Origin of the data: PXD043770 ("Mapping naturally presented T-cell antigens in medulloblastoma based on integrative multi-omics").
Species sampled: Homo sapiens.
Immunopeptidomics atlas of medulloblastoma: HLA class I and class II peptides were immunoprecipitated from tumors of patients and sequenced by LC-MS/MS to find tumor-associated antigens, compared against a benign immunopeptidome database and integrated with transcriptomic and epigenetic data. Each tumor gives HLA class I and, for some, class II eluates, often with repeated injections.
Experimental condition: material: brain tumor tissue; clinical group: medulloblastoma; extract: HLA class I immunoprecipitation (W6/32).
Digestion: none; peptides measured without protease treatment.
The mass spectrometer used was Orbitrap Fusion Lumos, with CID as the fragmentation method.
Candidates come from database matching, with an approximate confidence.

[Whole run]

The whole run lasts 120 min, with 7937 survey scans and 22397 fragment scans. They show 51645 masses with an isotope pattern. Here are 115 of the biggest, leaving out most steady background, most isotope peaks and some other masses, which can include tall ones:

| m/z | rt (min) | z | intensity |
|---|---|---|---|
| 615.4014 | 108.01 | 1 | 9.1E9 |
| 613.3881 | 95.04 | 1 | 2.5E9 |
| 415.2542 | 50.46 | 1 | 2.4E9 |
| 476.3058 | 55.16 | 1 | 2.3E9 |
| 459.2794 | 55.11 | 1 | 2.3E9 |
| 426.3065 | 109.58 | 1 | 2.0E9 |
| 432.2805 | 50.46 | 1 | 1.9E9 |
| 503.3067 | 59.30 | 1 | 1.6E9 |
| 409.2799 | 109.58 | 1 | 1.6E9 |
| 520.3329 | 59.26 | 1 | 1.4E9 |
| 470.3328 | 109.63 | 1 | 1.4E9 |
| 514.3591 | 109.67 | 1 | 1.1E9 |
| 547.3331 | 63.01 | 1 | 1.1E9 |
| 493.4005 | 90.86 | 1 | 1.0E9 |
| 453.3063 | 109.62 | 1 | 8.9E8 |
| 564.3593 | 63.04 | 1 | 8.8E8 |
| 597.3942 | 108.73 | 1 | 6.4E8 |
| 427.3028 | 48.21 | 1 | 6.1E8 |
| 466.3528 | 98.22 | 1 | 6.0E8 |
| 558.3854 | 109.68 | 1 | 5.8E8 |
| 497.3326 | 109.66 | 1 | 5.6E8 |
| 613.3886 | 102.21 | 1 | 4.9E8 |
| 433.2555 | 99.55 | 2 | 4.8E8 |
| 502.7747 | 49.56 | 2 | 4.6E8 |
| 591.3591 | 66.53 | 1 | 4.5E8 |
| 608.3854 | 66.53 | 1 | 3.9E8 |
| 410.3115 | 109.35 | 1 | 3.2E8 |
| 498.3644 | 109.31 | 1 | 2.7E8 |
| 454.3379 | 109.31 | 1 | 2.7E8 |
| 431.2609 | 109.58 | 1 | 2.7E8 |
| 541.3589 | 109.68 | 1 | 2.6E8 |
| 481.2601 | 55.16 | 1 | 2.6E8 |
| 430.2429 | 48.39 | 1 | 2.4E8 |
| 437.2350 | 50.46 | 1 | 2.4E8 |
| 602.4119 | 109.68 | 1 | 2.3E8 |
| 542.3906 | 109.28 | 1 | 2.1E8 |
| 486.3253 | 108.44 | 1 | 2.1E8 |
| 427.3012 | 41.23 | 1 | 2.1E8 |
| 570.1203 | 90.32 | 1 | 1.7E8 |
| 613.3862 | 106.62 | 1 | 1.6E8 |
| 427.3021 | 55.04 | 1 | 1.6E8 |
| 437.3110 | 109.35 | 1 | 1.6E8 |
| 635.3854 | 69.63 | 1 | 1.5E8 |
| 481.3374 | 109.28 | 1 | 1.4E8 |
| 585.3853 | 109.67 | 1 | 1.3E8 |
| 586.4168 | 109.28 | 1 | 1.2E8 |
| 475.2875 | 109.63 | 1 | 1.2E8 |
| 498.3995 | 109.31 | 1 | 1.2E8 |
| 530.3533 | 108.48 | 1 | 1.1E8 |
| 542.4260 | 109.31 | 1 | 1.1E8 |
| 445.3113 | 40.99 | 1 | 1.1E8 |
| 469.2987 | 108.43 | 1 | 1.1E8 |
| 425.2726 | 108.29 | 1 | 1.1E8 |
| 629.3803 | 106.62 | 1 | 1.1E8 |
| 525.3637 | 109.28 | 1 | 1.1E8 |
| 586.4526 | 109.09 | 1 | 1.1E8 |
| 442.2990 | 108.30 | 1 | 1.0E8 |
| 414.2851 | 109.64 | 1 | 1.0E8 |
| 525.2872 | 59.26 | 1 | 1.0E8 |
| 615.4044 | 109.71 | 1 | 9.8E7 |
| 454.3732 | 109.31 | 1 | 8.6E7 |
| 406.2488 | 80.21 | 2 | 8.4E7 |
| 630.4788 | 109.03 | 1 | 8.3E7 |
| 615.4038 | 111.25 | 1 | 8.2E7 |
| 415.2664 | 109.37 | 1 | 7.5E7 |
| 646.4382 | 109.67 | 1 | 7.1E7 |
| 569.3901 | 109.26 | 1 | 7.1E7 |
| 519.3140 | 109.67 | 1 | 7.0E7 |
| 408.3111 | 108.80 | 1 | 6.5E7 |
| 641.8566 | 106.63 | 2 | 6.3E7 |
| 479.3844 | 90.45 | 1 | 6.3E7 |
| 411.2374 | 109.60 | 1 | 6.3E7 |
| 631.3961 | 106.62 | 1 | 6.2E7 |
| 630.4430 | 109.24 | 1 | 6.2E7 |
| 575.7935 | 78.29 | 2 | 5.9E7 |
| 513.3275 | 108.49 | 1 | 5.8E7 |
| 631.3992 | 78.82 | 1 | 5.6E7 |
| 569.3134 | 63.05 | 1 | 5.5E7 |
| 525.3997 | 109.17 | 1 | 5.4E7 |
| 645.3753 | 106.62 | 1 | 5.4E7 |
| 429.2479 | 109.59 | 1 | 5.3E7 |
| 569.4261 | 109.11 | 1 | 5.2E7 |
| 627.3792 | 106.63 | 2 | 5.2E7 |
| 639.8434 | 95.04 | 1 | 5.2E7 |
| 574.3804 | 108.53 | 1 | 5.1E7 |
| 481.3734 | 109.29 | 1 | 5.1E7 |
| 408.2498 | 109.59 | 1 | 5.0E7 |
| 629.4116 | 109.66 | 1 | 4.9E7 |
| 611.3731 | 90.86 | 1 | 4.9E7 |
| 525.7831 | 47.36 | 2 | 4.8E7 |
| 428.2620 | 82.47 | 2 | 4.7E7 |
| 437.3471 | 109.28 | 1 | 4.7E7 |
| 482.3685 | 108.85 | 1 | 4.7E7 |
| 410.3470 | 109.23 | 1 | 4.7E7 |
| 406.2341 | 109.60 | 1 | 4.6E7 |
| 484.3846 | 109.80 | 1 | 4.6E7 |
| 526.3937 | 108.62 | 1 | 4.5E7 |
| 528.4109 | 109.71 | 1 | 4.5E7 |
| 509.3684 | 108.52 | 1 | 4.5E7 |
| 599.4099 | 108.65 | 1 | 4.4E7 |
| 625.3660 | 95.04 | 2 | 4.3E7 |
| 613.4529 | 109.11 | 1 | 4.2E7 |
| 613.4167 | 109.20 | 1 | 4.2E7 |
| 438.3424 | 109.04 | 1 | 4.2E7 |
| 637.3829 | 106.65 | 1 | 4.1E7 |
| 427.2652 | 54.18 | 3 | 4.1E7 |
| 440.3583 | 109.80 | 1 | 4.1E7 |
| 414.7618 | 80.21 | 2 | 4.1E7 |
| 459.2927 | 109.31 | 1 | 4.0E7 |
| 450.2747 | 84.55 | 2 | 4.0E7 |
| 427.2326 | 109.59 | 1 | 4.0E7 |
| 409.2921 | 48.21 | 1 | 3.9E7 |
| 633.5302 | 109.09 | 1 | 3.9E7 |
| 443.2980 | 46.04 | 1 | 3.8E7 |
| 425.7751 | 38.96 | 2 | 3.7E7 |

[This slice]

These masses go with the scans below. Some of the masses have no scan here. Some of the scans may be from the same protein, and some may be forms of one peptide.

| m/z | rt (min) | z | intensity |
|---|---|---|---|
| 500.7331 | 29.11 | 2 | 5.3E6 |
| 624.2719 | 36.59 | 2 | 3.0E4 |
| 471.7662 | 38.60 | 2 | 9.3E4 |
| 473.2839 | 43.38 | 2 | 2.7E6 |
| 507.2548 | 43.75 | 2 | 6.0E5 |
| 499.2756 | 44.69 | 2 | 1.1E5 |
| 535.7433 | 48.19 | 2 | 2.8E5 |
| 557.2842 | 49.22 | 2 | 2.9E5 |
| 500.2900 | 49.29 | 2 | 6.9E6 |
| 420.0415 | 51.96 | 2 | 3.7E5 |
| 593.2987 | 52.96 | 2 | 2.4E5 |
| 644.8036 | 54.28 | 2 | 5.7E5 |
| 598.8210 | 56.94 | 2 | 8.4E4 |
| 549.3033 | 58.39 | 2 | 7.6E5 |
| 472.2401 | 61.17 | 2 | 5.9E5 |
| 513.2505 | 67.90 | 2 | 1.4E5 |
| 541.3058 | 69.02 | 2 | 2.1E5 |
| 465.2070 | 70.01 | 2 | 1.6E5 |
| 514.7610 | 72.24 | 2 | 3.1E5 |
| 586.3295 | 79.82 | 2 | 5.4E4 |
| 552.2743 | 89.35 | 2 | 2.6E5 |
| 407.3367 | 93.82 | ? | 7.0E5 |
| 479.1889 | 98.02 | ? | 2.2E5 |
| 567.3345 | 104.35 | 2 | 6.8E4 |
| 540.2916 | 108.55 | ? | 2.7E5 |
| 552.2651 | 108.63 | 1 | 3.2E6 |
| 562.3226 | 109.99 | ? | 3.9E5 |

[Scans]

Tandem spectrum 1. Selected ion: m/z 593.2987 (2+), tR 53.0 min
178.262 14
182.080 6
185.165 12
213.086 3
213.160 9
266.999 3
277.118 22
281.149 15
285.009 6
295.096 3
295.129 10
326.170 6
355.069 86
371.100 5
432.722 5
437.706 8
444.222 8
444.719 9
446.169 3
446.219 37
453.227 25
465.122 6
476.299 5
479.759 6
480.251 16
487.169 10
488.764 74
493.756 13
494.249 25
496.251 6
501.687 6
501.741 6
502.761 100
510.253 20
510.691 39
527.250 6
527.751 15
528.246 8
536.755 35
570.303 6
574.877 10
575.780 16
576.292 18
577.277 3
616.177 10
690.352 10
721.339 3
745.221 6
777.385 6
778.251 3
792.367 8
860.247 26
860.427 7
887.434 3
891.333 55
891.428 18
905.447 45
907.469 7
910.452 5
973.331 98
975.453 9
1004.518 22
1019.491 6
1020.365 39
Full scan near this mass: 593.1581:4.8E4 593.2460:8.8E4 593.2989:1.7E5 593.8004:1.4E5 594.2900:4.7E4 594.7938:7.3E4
Assignments: 182.080 = y1, 281.149 = y2, 326.170 = b3, 444.222 = b8-18^2+, 444.719 = b8-17^2+, 453.227 = b8^2+, 493.756 = b9-18^2+, 494.249 = b9-17^2+, 502.761 = b9^2+, 527.751 = y9-18^2+, 528.246 = y9-17^2+, 536.755 = y9^2+, 690.352 = b6, 777.385 = b7, 860.427 = y7, 887.434 = b8-18, 905.447 = b8, 975.453 = y8, 1004.518 = b9
Proposed sequence: LPDLNHSQVY
Estimated confidence: confident, 99%

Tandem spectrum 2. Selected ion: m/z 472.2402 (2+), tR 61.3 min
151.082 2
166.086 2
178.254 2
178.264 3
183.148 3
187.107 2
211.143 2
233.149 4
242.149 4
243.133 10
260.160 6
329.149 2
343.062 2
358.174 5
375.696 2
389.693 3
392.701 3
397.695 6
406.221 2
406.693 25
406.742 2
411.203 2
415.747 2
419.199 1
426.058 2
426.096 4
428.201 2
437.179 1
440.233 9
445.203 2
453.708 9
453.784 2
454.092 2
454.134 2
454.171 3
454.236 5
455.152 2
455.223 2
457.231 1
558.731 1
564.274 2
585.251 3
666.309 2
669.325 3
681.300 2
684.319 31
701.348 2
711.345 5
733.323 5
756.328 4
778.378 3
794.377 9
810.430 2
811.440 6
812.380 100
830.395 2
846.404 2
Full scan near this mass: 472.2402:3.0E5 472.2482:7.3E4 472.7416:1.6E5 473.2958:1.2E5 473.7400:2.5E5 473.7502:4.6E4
Assignments: 183.148 = a2, 211.143 = b2, 242.149 = y2-18, 243.133 = y2-17, 260.160 = y2, 666.309 = b6-18, 684.319 = b6, 794.377 = b7-18, 812.380 = b7, 830.395 = y7
Proposed sequence: IPSEQEQL
Estimated confidence: probable, 95%

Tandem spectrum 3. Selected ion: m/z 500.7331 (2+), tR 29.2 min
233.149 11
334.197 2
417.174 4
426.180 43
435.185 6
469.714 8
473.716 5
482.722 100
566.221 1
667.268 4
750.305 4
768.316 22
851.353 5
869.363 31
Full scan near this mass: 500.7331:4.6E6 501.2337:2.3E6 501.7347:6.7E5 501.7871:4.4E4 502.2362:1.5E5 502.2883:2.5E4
Assignments: 233.149 = y2, 334.197 = y3, 426.180 = b8-18^2+, 435.185 = b8^2+, 566.221 = b5, 667.268 = b6, 750.305 = b7-18, 768.316 = b7, 851.353 = b8-18, 869.363 = b8
Proposed sequence: HPTDDTTTL
Estimated confidence: confident, 99%

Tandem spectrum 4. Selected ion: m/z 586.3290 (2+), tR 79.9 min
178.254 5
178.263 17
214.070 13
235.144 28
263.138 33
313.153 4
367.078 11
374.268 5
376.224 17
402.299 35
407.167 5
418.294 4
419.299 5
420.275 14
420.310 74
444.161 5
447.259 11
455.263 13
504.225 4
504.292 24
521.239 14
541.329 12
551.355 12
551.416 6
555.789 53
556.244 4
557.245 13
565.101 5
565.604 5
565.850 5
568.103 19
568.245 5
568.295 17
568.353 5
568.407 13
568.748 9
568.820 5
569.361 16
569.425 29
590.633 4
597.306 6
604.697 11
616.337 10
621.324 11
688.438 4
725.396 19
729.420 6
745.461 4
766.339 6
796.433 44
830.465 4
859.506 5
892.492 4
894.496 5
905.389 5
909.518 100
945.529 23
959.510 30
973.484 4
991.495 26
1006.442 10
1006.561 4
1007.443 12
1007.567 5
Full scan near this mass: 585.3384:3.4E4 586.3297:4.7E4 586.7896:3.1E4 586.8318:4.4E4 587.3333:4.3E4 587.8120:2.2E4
Assignments: 235.144 = a2, 263.138 = b2, 313.153 = y2, 376.224 = b3, 447.259 = b4, 455.263 = y8^2+, 597.306 = y5, 688.438 = b6, 725.396 = y6, 745.461 = b7, 796.433 = y7, 859.506 = b8, 892.492 = y8-17, 909.518 = y8, 1006.561 = b9, 1007.567 = b9 M+1
Proposed sequence: VYLAKLGNFF
Estimated confidence: confident, 99%

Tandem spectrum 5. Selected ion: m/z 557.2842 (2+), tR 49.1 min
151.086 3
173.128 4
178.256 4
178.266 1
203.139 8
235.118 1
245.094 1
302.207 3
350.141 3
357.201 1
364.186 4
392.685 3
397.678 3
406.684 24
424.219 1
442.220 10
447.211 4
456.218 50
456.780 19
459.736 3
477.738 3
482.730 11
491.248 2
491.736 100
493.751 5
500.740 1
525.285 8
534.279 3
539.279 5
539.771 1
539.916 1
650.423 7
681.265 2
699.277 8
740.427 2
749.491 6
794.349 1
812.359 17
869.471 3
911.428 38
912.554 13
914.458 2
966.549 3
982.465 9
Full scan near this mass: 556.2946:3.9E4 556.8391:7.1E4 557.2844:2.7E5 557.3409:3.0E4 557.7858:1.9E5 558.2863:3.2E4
Assignments: 203.139 = y2, 245.094 = b2, 302.207 = y3, 350.141 = b6^2+, 397.678 = b7-18^2+, 406.684 = b7^2+, 447.211 = b8-18^2+, 456.218 = b8^2+, 482.730 = b9-18^2+, 491.736 = b9^2+, 525.285 = precursor-64^2+, 681.265 = b6-18, 699.277 = b6, 740.427 = y7, 794.349 = b7-18, 812.359 = b7, 869.471 = y8, 911.428 = b8, 982.465 = b9
Proposed sequence: M[Oxidation]PETSHIVAL
Estimated confidence: confident, 99%

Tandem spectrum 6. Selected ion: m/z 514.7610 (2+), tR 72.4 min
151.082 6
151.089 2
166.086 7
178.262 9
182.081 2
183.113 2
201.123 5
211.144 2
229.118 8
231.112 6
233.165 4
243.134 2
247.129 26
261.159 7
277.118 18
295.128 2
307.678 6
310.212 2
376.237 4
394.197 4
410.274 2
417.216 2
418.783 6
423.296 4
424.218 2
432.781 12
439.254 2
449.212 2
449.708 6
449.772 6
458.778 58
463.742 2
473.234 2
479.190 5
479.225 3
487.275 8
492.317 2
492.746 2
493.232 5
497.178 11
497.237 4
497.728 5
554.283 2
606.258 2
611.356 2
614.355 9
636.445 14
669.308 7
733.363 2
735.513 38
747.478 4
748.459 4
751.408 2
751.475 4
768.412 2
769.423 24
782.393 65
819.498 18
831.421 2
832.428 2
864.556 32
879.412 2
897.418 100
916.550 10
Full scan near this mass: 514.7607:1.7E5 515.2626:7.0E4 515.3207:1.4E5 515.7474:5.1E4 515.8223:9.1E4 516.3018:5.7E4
Assignments: 211.144 = b2, 229.118 = y2-18, 247.129 = y2, 310.212 = b3, 439.254 = b4, 554.283 = b5, 669.308 = b6, 782.393 = b7, 879.412 = b8-18, 897.418 = b8
Proposed sequence: LPVEDDIDL
Estimated confidence: confident, 98%
Further peaks fit a co-eluting peptide: LPAKILVEF/2 at m/z 515.32, with 166.086 = y1, 295.128 = y2, 394.197 = y3, 410.274 = b4, 636.445 = b6, 735.513 = b7, 748.459 = y6, 819.498 = y7, 864.556 = b8, 916.550 = y8

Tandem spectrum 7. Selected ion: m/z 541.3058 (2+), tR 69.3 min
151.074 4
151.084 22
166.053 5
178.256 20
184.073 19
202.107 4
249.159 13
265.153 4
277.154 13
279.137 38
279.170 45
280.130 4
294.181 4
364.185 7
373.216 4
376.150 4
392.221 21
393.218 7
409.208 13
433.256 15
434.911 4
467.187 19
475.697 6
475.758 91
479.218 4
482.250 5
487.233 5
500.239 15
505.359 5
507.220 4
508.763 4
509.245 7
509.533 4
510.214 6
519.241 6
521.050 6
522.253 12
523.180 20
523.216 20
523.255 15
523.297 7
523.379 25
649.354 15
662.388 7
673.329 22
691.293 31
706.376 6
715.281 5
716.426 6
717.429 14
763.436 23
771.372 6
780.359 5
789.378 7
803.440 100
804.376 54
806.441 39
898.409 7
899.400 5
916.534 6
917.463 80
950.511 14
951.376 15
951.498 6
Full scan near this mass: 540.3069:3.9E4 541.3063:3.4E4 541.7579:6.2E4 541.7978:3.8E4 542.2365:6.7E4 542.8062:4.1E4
Assignments: 279.170 = y2, 393.218 = b7-18^2+, 433.256 = b3, 475.758 = b8^2+, 649.354 = y6, 803.440 = b7, 950.511 = b8
Proposed sequence: RYLATTPFL
Estimated confidence: probable, 85%
Alternatives: something unlisted (unlikely, 15%)

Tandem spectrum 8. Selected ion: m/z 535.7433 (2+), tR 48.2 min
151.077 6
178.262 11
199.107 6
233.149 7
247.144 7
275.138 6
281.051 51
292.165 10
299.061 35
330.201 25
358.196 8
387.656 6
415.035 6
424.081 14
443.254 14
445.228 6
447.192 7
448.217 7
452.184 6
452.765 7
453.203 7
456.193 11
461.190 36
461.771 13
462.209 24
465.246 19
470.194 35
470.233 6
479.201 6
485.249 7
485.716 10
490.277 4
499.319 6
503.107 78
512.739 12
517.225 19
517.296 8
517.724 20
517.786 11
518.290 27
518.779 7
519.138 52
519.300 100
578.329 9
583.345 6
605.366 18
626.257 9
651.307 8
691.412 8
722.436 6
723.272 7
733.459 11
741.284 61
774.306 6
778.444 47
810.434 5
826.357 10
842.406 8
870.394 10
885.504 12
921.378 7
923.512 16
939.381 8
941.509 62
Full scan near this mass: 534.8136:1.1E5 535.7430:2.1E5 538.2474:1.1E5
Assignments: 233.149 = y2, 330.201 = y3, 445.228 = y4, 453.203 = y8-18^2+, 461.190 = b8-18^2+, 462.209 = y8^2+, 470.194 = b8^2+, 626.257 = b5, 723.272 = b6-18, 741.284 = b6, 826.357 = y7, 921.378 = b8-18, 939.381 = b8
Proposed sequence: FPEDHDPTI
Estimated confidence: confident, 99%
Further peaks fit a co-eluting peptide: KYSLIKGNF/2 at m/z 535.31, with 292.165 = b2, 465.246 = y4, 578.329 = y5, 605.366 = b5, 691.412 = y6, 733.459 = b6, 778.444 = y7, 941.509 = y8

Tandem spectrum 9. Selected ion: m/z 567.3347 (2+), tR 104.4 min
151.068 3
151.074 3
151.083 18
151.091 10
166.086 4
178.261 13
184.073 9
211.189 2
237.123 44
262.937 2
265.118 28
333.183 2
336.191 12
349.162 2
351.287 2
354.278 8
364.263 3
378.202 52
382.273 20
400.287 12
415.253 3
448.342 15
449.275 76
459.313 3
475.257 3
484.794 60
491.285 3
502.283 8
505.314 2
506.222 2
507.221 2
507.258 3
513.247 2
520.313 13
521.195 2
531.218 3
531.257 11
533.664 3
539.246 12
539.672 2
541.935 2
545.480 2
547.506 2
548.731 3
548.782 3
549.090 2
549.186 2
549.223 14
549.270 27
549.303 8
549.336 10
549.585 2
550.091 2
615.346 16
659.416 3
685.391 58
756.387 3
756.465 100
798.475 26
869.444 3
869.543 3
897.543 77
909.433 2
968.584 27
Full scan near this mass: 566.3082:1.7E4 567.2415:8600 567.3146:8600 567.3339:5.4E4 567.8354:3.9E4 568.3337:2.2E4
Assignments: 166.086 = y1, 237.123 = y2, 265.118 = b2, 336.191 = y3, 378.202 = b3, 449.275 = y4, 475.257 = b4, 659.416 = y6, 685.391 = b6, 756.465 = y7, 798.475 = b7, 869.543 = y8, 897.543 = b8, 968.584 = b9
Proposed sequence: TYIPPLLVAF
Estimated confidence: confident, 99%

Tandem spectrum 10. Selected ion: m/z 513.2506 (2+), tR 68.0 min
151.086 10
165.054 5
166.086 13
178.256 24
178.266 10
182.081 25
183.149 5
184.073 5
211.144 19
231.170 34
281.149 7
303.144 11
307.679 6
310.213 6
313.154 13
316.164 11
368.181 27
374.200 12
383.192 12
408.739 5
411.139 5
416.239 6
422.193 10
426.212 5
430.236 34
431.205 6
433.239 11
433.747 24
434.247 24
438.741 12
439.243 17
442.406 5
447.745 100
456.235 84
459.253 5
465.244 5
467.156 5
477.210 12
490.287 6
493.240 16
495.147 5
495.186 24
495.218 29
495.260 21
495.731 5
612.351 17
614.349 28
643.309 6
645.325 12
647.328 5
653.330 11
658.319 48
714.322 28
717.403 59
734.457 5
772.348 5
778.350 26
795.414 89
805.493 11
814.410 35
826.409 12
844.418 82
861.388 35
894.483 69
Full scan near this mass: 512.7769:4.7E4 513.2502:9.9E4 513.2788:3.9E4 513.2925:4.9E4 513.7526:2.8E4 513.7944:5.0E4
Assignments: 182.081 = y1, 281.149 = y2, 368.181 = y3, 383.192 = b4, 493.240 = b6-18, 643.309 = y6, 658.319 = b7, 772.348 = y7, 826.409 = b9-18, 844.418 = b9
Proposed sequence: GPVEGAFSVY
Estimated confidence: confident, 99%
Further peaks fit a co-eluting peptide: GYASRFIVI/2 at m/z 513.29, with 231.170 = y2, 734.457 = y6, 795.414 = b7, 805.493 = y7, 894.483 = b8

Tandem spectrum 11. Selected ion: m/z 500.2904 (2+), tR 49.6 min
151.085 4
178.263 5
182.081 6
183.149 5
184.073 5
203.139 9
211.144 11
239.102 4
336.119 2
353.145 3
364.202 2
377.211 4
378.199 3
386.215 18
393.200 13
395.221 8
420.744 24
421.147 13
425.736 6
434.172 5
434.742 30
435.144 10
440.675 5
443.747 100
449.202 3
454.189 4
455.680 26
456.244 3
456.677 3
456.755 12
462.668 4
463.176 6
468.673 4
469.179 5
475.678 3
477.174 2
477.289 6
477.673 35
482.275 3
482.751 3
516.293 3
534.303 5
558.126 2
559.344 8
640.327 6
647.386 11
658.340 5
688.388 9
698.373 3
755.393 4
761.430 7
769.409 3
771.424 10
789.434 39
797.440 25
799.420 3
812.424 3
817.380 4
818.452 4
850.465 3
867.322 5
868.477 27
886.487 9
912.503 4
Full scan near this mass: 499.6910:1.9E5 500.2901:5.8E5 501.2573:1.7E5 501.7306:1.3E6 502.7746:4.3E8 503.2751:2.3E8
Assignments: 183.149 = a2, 203.139 = y2, 211.144 = b2, 386.215 = y7-18^2+, 395.221 = y7^2+, 425.736 = b8-18^2+, 434.742 = b8^2+, 443.747 = y8^2+, 456.244 = internal-PTEK, 559.344 = y5, 688.388 = y6, 698.373 = b6, 771.424 = y7-18, 789.434 = y7, 797.440 = b7, 850.465 = b8-18, 868.477 = b8, 886.487 = y8
Proposed sequence: LPTEKEVAL
Estimated confidence: confident, 99%
Further peaks fit a co-eluting peptide: VPHSIINGY/2 at m/z 500.27, with 182.081 = y1, 239.102 = y2, 353.145 = y3, 534.303 = b5, 647.386 = b6, 761.430 = b7, 818.452 = b8

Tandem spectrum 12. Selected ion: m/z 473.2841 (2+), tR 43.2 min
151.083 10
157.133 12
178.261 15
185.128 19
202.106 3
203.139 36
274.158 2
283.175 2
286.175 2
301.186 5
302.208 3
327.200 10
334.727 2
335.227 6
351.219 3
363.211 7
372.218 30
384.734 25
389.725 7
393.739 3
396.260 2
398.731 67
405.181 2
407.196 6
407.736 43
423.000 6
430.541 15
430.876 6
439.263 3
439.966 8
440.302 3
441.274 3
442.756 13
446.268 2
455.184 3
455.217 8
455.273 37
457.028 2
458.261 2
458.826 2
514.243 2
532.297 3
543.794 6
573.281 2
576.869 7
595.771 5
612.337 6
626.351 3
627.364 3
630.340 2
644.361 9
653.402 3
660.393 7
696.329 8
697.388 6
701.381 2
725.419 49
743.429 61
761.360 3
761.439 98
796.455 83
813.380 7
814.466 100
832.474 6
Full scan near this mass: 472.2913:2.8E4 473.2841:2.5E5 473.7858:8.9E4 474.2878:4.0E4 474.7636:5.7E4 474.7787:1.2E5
Assignments: 157.133 = a2, 185.128 = b2, 203.139 = y2, 283.175 = internal-ATK-18, 286.175 = b3, 301.186 = internal-ATK, 302.208 = y3, 363.211 = b7-18^2+, 372.218 = b7^2+, 396.260 = b4-18, 398.731 = b8-18^2+, 407.736 = b8^2+, 458.261 = internal-KTEV, 532.297 = y5, 626.351 = b6-18, 644.361 = b6, 660.393 = y6, 725.419 = b7-18, 743.429 = b7, 761.439 = y7, 796.455 = b8-18, 814.466 = b8, 832.474 = y8
Proposed sequence: LATKTEVAL
Estimated confidence: confident, 99%

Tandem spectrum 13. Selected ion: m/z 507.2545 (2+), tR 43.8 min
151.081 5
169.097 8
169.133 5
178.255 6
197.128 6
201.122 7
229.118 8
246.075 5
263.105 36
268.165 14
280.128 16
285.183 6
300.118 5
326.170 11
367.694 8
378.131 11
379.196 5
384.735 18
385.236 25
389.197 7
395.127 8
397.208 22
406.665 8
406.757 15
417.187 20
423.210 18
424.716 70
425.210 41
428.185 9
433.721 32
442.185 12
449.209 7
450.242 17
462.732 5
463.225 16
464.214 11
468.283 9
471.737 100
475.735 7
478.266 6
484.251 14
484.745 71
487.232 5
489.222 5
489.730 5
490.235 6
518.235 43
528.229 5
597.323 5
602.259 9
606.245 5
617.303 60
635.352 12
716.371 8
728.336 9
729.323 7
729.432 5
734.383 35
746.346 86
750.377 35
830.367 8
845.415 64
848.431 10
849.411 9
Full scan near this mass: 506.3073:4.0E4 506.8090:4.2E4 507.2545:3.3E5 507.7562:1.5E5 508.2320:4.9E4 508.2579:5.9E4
Assignments: 169.097 = b2, 169.133 = internal-PV-28, 197.128 = internal-PV, 201.122 = internal-VT, 229.118 = internal-VE, 263.105 = y2-17, 268.165 = b3, 280.128 = y2, 326.170 = internal-PVE, 367.694 = b7^2+, 379.196 = b4-18, 397.208 = b4, 417.187 = y3, 423.210 = y7^2+, 424.716 = b8^2+, 462.732 = y8-18^2+, 463.225 = y8-17^2+, 471.737 = y8^2+, 478.266 = b5-18, 518.235 = y4, 597.323 = b6, 617.303 = y5, 716.371 = b7-18, 728.336 = y6-18, 729.323 = y6-17, 734.383 = b7, 746.346 = y6, 845.415 = y7, 848.431 = b8
Proposed sequence: APVEVTHNF
Estimated confidence: confident, 99%
Further peaks fit a co-eluting peptide: SPDLDM[Oxidation]HAL/2 at m/z 507.73, with 300.118 = b3, 487.232 = y4, 528.229 = b5, 602.259 = y5, 830.367 = y7

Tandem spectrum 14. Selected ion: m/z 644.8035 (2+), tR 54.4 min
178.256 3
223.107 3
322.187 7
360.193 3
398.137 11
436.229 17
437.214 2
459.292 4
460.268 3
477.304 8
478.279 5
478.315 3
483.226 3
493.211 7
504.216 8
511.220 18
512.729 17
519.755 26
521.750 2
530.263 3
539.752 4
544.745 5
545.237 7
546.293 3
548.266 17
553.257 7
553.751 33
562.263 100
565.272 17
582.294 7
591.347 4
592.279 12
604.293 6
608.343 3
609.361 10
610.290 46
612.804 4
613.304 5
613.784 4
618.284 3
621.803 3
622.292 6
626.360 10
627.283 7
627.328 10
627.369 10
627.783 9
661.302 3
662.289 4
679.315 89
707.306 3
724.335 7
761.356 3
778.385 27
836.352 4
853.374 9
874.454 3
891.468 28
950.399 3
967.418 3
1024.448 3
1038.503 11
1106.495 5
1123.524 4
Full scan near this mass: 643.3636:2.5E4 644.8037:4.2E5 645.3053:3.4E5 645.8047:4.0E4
Assignments: 223.107 = a2, 322.187 = y2, 360.193 = internal-M[Oxidation]LV, 398.137 = b3, 436.229 = y3, 483.226 = a4, 493.211 = b4-18, 511.220 = b4, 519.755 = y8^2+, 546.293 = b5-64, 553.257 = b9-18^2+, 553.751 = b9-17^2+, 562.263 = b9^2+, 565.272 = y4, 582.294 = a5, 592.279 = b5-18, 610.290 = b5, 612.804 = precursor-64^2+, 613.304 = precursor-64^2+ M+1, 661.302 = y5-18, 662.289 = y5-17, 679.315 = y5, 707.306 = b6-17, 724.335 = b6, 761.356 = y6-17, 778.385 = y6, 836.352 = b7-17, 853.374 = b7, 891.468 = y7, 950.399 = b8-17, 967.418 = b8, 1038.503 = y8, 1106.495 = b9-17, 1123.524 = b9
Proposed sequence: SYM[Oxidation]LVNENRF
Estimated confidence: confident, 99%

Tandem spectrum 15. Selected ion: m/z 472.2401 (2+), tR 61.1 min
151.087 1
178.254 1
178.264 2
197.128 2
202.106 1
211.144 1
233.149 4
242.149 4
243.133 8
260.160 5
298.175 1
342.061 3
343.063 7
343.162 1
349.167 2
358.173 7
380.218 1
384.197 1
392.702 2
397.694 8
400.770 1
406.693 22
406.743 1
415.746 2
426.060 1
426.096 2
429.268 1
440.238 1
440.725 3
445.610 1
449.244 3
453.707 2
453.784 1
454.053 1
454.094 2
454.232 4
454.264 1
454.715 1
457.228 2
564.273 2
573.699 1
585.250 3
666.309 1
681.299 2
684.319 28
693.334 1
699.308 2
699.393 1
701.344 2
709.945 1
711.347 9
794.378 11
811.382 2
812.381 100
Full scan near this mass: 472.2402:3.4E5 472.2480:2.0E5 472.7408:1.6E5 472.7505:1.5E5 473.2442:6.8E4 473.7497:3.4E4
Same precursor as scan 2 and at about the same time. The peaks in common include that scan's b2, b6, b7 and y2.
Assignments: 211.144 = b2, 242.149 = y2-18, 243.133 = y2-17, 260.160 = y2, 298.175 = b3, 666.309 = b6-18, 684.319 = b6, 812.381 = b7
Proposed sequence: IPSEQEQL
Estimated confidence: probable, 85%
Alternatives: something unlisted (unlikely, 15%)

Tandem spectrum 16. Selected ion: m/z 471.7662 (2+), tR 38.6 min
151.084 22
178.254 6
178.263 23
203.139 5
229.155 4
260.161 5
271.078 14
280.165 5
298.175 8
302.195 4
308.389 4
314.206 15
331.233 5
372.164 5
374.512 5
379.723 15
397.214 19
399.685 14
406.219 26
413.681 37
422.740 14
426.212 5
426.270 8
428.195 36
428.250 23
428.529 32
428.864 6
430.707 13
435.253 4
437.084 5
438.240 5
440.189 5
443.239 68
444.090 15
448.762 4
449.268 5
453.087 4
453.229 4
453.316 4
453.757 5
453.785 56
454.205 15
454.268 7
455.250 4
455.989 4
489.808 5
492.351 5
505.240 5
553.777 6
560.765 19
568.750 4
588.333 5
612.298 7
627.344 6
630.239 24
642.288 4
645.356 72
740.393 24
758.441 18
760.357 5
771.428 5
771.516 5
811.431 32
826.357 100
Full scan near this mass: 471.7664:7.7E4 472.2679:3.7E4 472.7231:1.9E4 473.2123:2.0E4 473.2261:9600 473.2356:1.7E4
Assignments: 203.139 = y2, 280.165 = b3-18, 298.175 = b3, 314.206 = y3-17, 331.233 = y3, 379.723 = y7^2+, 397.214 = b8-18^2+, 406.219 = b8^2+, 428.250 = y8^2+, 588.333 = y5, 612.298 = b6, 627.344 = y6-18, 645.356 = y6, 740.393 = b7, 758.441 = y7, 811.431 = b8
Proposed sequence: SPLGQEKAL
Estimated confidence: confident, 99%

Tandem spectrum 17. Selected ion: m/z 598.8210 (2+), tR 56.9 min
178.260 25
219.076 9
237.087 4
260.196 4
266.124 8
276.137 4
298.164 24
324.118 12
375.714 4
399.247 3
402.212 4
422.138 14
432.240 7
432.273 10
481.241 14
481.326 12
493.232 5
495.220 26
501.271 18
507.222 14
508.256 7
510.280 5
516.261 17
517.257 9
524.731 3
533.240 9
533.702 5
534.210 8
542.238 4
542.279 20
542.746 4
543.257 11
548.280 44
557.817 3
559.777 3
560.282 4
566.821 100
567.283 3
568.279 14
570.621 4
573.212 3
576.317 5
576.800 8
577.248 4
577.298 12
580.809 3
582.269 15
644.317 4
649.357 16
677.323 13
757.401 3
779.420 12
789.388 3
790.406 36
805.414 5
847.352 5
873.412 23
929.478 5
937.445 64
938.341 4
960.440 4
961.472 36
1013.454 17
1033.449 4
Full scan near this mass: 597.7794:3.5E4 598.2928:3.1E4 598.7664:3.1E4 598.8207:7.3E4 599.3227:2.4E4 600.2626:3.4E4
Assignments: 260.196 = y2, 548.280 = b4, 566.821 = precursor-64^2+, 649.357 = y5, 677.323 = b5, 790.406 = b6, 937.445 = b7
Proposed sequence: RYLDELM[Oxidation]KL
Estimated confidence: confident, 99%

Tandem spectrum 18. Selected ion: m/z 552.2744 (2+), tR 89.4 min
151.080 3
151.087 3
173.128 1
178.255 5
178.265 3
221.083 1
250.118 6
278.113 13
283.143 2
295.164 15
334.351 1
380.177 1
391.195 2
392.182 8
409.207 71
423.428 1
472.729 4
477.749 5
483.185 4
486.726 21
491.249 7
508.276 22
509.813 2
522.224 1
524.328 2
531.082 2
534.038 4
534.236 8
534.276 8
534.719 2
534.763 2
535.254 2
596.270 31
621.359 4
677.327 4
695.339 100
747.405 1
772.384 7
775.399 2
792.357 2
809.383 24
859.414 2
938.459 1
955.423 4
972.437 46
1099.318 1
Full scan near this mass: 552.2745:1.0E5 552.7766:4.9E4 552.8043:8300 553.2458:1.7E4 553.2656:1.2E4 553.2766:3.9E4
Assignments: 250.118 = internal-NY-28, 278.113 = internal-NY, 283.143 = a2, 295.164 = y2, 391.195 = y3-18, 392.182 = y3-17, 409.207 = y3, 483.185 = b4, 491.249 = y4-17, 508.276 = y4, 596.270 = b5, 621.359 = y5, 677.327 = b6-18, 695.339 = b6, 775.399 = y7-18, 792.357 = b7-17, 809.383 = b7, 938.459 = y8-18, 955.423 = b8-17, 972.437 = b8
Proposed sequence: FYGDLVNYL
Estimated confidence: confident, 99%

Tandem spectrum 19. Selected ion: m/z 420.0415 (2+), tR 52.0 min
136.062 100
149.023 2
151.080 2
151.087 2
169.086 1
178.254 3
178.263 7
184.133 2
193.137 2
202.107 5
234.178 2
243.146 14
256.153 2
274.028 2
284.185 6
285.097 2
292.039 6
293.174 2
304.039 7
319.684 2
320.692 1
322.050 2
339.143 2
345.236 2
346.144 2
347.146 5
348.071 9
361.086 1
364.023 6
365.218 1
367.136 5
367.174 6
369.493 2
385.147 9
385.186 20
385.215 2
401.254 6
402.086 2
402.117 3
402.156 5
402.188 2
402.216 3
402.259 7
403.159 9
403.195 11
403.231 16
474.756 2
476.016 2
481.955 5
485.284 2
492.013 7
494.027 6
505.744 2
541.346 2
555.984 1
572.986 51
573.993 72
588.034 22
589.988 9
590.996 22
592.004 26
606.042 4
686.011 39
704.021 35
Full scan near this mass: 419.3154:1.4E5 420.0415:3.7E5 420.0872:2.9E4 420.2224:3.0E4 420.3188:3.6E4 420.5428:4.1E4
Assignments: no assignments
Proposed sequence: no peptide assigned

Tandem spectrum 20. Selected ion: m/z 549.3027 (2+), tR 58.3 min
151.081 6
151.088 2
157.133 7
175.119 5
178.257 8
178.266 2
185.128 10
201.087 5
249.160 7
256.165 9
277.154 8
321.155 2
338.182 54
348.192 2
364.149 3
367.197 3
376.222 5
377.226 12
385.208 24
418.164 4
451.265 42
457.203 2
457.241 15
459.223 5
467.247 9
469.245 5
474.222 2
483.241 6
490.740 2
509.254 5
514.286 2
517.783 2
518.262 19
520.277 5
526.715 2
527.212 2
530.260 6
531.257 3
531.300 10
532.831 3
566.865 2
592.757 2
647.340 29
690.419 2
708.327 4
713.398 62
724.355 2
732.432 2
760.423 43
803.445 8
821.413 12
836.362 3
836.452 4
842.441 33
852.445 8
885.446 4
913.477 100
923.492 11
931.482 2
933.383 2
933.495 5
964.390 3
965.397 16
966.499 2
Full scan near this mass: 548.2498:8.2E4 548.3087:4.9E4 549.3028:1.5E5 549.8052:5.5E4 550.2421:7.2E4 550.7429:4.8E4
Assignments: 157.133 = a2, 175.119 = y1, 185.128 = b2, 201.087 = internal-AE, 249.160 = internal-IY-28, 256.165 = b3, 277.154 = internal-IY, 321.155 = y2-17, 338.182 = y2, 364.149 = internal-AEY, 367.197 = b4-18, 376.222 = internal-YVI, 385.208 = b4, 451.265 = y3, 457.241 = y7^2+, 530.260 = b5-18, 647.340 = b6, 713.398 = y5, 732.432 = a7, 760.423 = b7, 842.441 = y6, 913.477 = y7, 923.492 = b8
Proposed sequence: ALAEYVIYR
Estimated confidence: confident, 99%

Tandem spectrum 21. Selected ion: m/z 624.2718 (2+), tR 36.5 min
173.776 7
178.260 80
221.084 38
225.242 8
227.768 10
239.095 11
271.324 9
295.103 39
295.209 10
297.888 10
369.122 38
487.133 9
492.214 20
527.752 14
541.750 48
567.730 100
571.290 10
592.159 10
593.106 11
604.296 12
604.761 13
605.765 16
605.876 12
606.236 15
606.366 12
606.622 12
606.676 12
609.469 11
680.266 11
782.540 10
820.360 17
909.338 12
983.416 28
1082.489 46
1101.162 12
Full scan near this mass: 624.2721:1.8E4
Assignments: 492.214 = b8^2+, 541.750 = b9^2+, 567.730 = y9^2+, 680.266 = y5, 820.360 = b7, 909.338 = y7, 983.416 = b8, 1082.489 = b9
Proposed sequence: LPQNDDHYVM[Oxidation]
Estimated confidence: confident, 99%

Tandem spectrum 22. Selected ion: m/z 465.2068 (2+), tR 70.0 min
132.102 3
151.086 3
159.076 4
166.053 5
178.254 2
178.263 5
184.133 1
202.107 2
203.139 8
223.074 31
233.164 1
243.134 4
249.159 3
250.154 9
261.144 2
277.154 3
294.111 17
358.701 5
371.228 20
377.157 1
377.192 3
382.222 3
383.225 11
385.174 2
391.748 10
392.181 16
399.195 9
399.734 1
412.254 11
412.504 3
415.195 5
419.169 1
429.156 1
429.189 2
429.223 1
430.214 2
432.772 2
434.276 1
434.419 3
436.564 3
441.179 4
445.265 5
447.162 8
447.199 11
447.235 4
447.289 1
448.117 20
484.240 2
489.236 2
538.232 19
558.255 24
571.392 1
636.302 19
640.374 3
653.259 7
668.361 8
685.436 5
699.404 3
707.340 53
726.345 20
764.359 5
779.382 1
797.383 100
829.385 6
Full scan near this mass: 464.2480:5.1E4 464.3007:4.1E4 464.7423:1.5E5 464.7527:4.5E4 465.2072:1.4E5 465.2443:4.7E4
Assignments: 159.076 = y2-64, 166.053 = y1, 223.074 = y2, 249.159 = a2, 277.154 = b2, 294.111 = y3, 392.181 = b3, 441.179 = y4, 489.236 = b4, 538.232 = y5, 636.302 = b5, 653.259 = y6, 707.340 = b6, 764.359 = b7
Proposed sequence: IYDPFAGM[Oxidation]
Estimated confidence: confident, 99%

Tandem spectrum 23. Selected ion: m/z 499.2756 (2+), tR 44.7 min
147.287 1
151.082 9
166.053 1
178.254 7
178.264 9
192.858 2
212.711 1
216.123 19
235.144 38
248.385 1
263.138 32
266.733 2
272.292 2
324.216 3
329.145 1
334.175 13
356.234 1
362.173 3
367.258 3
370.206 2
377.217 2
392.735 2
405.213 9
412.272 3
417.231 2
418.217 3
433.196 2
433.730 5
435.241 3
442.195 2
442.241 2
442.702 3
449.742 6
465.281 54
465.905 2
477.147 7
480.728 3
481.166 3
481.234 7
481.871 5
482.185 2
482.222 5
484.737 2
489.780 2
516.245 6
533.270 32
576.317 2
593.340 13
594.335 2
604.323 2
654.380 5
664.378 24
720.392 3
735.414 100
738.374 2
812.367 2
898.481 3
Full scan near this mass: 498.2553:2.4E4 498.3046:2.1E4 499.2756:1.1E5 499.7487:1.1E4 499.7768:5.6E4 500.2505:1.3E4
Assignments: 235.144 = a2, 263.138 = b2, 334.175 = b3, 377.217 = a4, 405.213 = b4, 433.730 = b8^2+, 449.742 = y8^2+, 465.281 = y4, 516.245 = b5-17, 533.270 = b5, 576.317 = y5-17, 593.340 = y5, 664.378 = y6, 735.414 = y7, 898.481 = y8
Proposed sequence: VYAAQPHVI
Estimated confidence: confident, 99%

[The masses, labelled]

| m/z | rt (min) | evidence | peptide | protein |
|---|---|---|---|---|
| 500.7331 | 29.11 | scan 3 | HPTDDTTTL | FXYD5 |
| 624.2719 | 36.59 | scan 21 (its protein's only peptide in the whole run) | LPQNDDHYVM[Oxidation] | TNK2 (rests on one peptide) |
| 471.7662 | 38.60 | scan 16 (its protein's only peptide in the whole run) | SPLGQEKAL | CCNH (rests on one peptide) |
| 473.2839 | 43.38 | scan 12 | LATKTEVAL | MAP4 |
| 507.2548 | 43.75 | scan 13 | APVEVTHNF | UPF1 |
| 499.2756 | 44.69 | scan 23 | VYAAQPHVI | FAM168A |
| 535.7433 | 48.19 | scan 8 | FPEDHDPTI | RIT1 |
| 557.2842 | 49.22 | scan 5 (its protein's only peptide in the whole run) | M[Oxidation]PETSHIVAL | EVI2A (rests on one peptide) |
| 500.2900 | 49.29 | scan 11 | LPTEKEVAL | MAP4 |
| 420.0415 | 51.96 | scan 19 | unassigned | - |
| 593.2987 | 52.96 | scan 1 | LPDLNHSQVY | UPF1 |
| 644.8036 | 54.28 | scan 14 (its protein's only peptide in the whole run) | SYM[Oxidation]LVNENRF | LDOC1 (rests on one peptide) |
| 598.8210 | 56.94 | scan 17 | RYLDELM[Oxidation]KL | IQGAP1 |
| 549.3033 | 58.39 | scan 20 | ALAEYVIYR | TNKS2 |
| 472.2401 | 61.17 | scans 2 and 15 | IPSEQEQL | UPF1 |
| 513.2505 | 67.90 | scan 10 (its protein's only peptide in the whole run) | GPVEGAFSVY | CTSB (rests on one peptide) |
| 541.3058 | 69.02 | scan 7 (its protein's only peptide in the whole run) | RYLATTPFL | TRPM3 (rests on one peptide) |
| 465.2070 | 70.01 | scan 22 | IYDPFAGM[Oxidation] | PIK3AP1 |
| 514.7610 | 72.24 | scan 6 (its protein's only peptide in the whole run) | LPVEDDIDL | PDIA6 (rests on one peptide) |
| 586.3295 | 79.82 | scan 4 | VYLAKLGNFF | IQGAP1 |
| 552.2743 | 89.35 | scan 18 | FYGDLVNYL | PDGFRA |
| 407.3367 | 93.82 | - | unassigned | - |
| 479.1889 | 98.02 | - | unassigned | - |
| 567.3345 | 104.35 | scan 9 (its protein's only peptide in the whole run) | TYIPPLLVAF | TMEM231 (rests on one peptide) |
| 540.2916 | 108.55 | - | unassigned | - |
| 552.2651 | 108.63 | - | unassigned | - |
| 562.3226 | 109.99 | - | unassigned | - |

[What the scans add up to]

- Scans 1, 2, 13 and 15: 3 peptides of Regulator of nonsense transcripts 1 (UPF1, Q92900). These scans cover residues 245-252, 412-420 and 479-488 of its 1129 residues.
- Scans 4 and 17: 2 peptides of Ras GTPase-activating-like protein IQGAP1 (IQGAP1, P46940). These scans cover residues 76-85 and 496-504 of its 1657 residues.
- Scans 11 and 12: 2 peptides of Microtubule-associated protein 4 (MAP4, P27816). These scans cover residues 266-274 and 308-316 of its 1152 residues.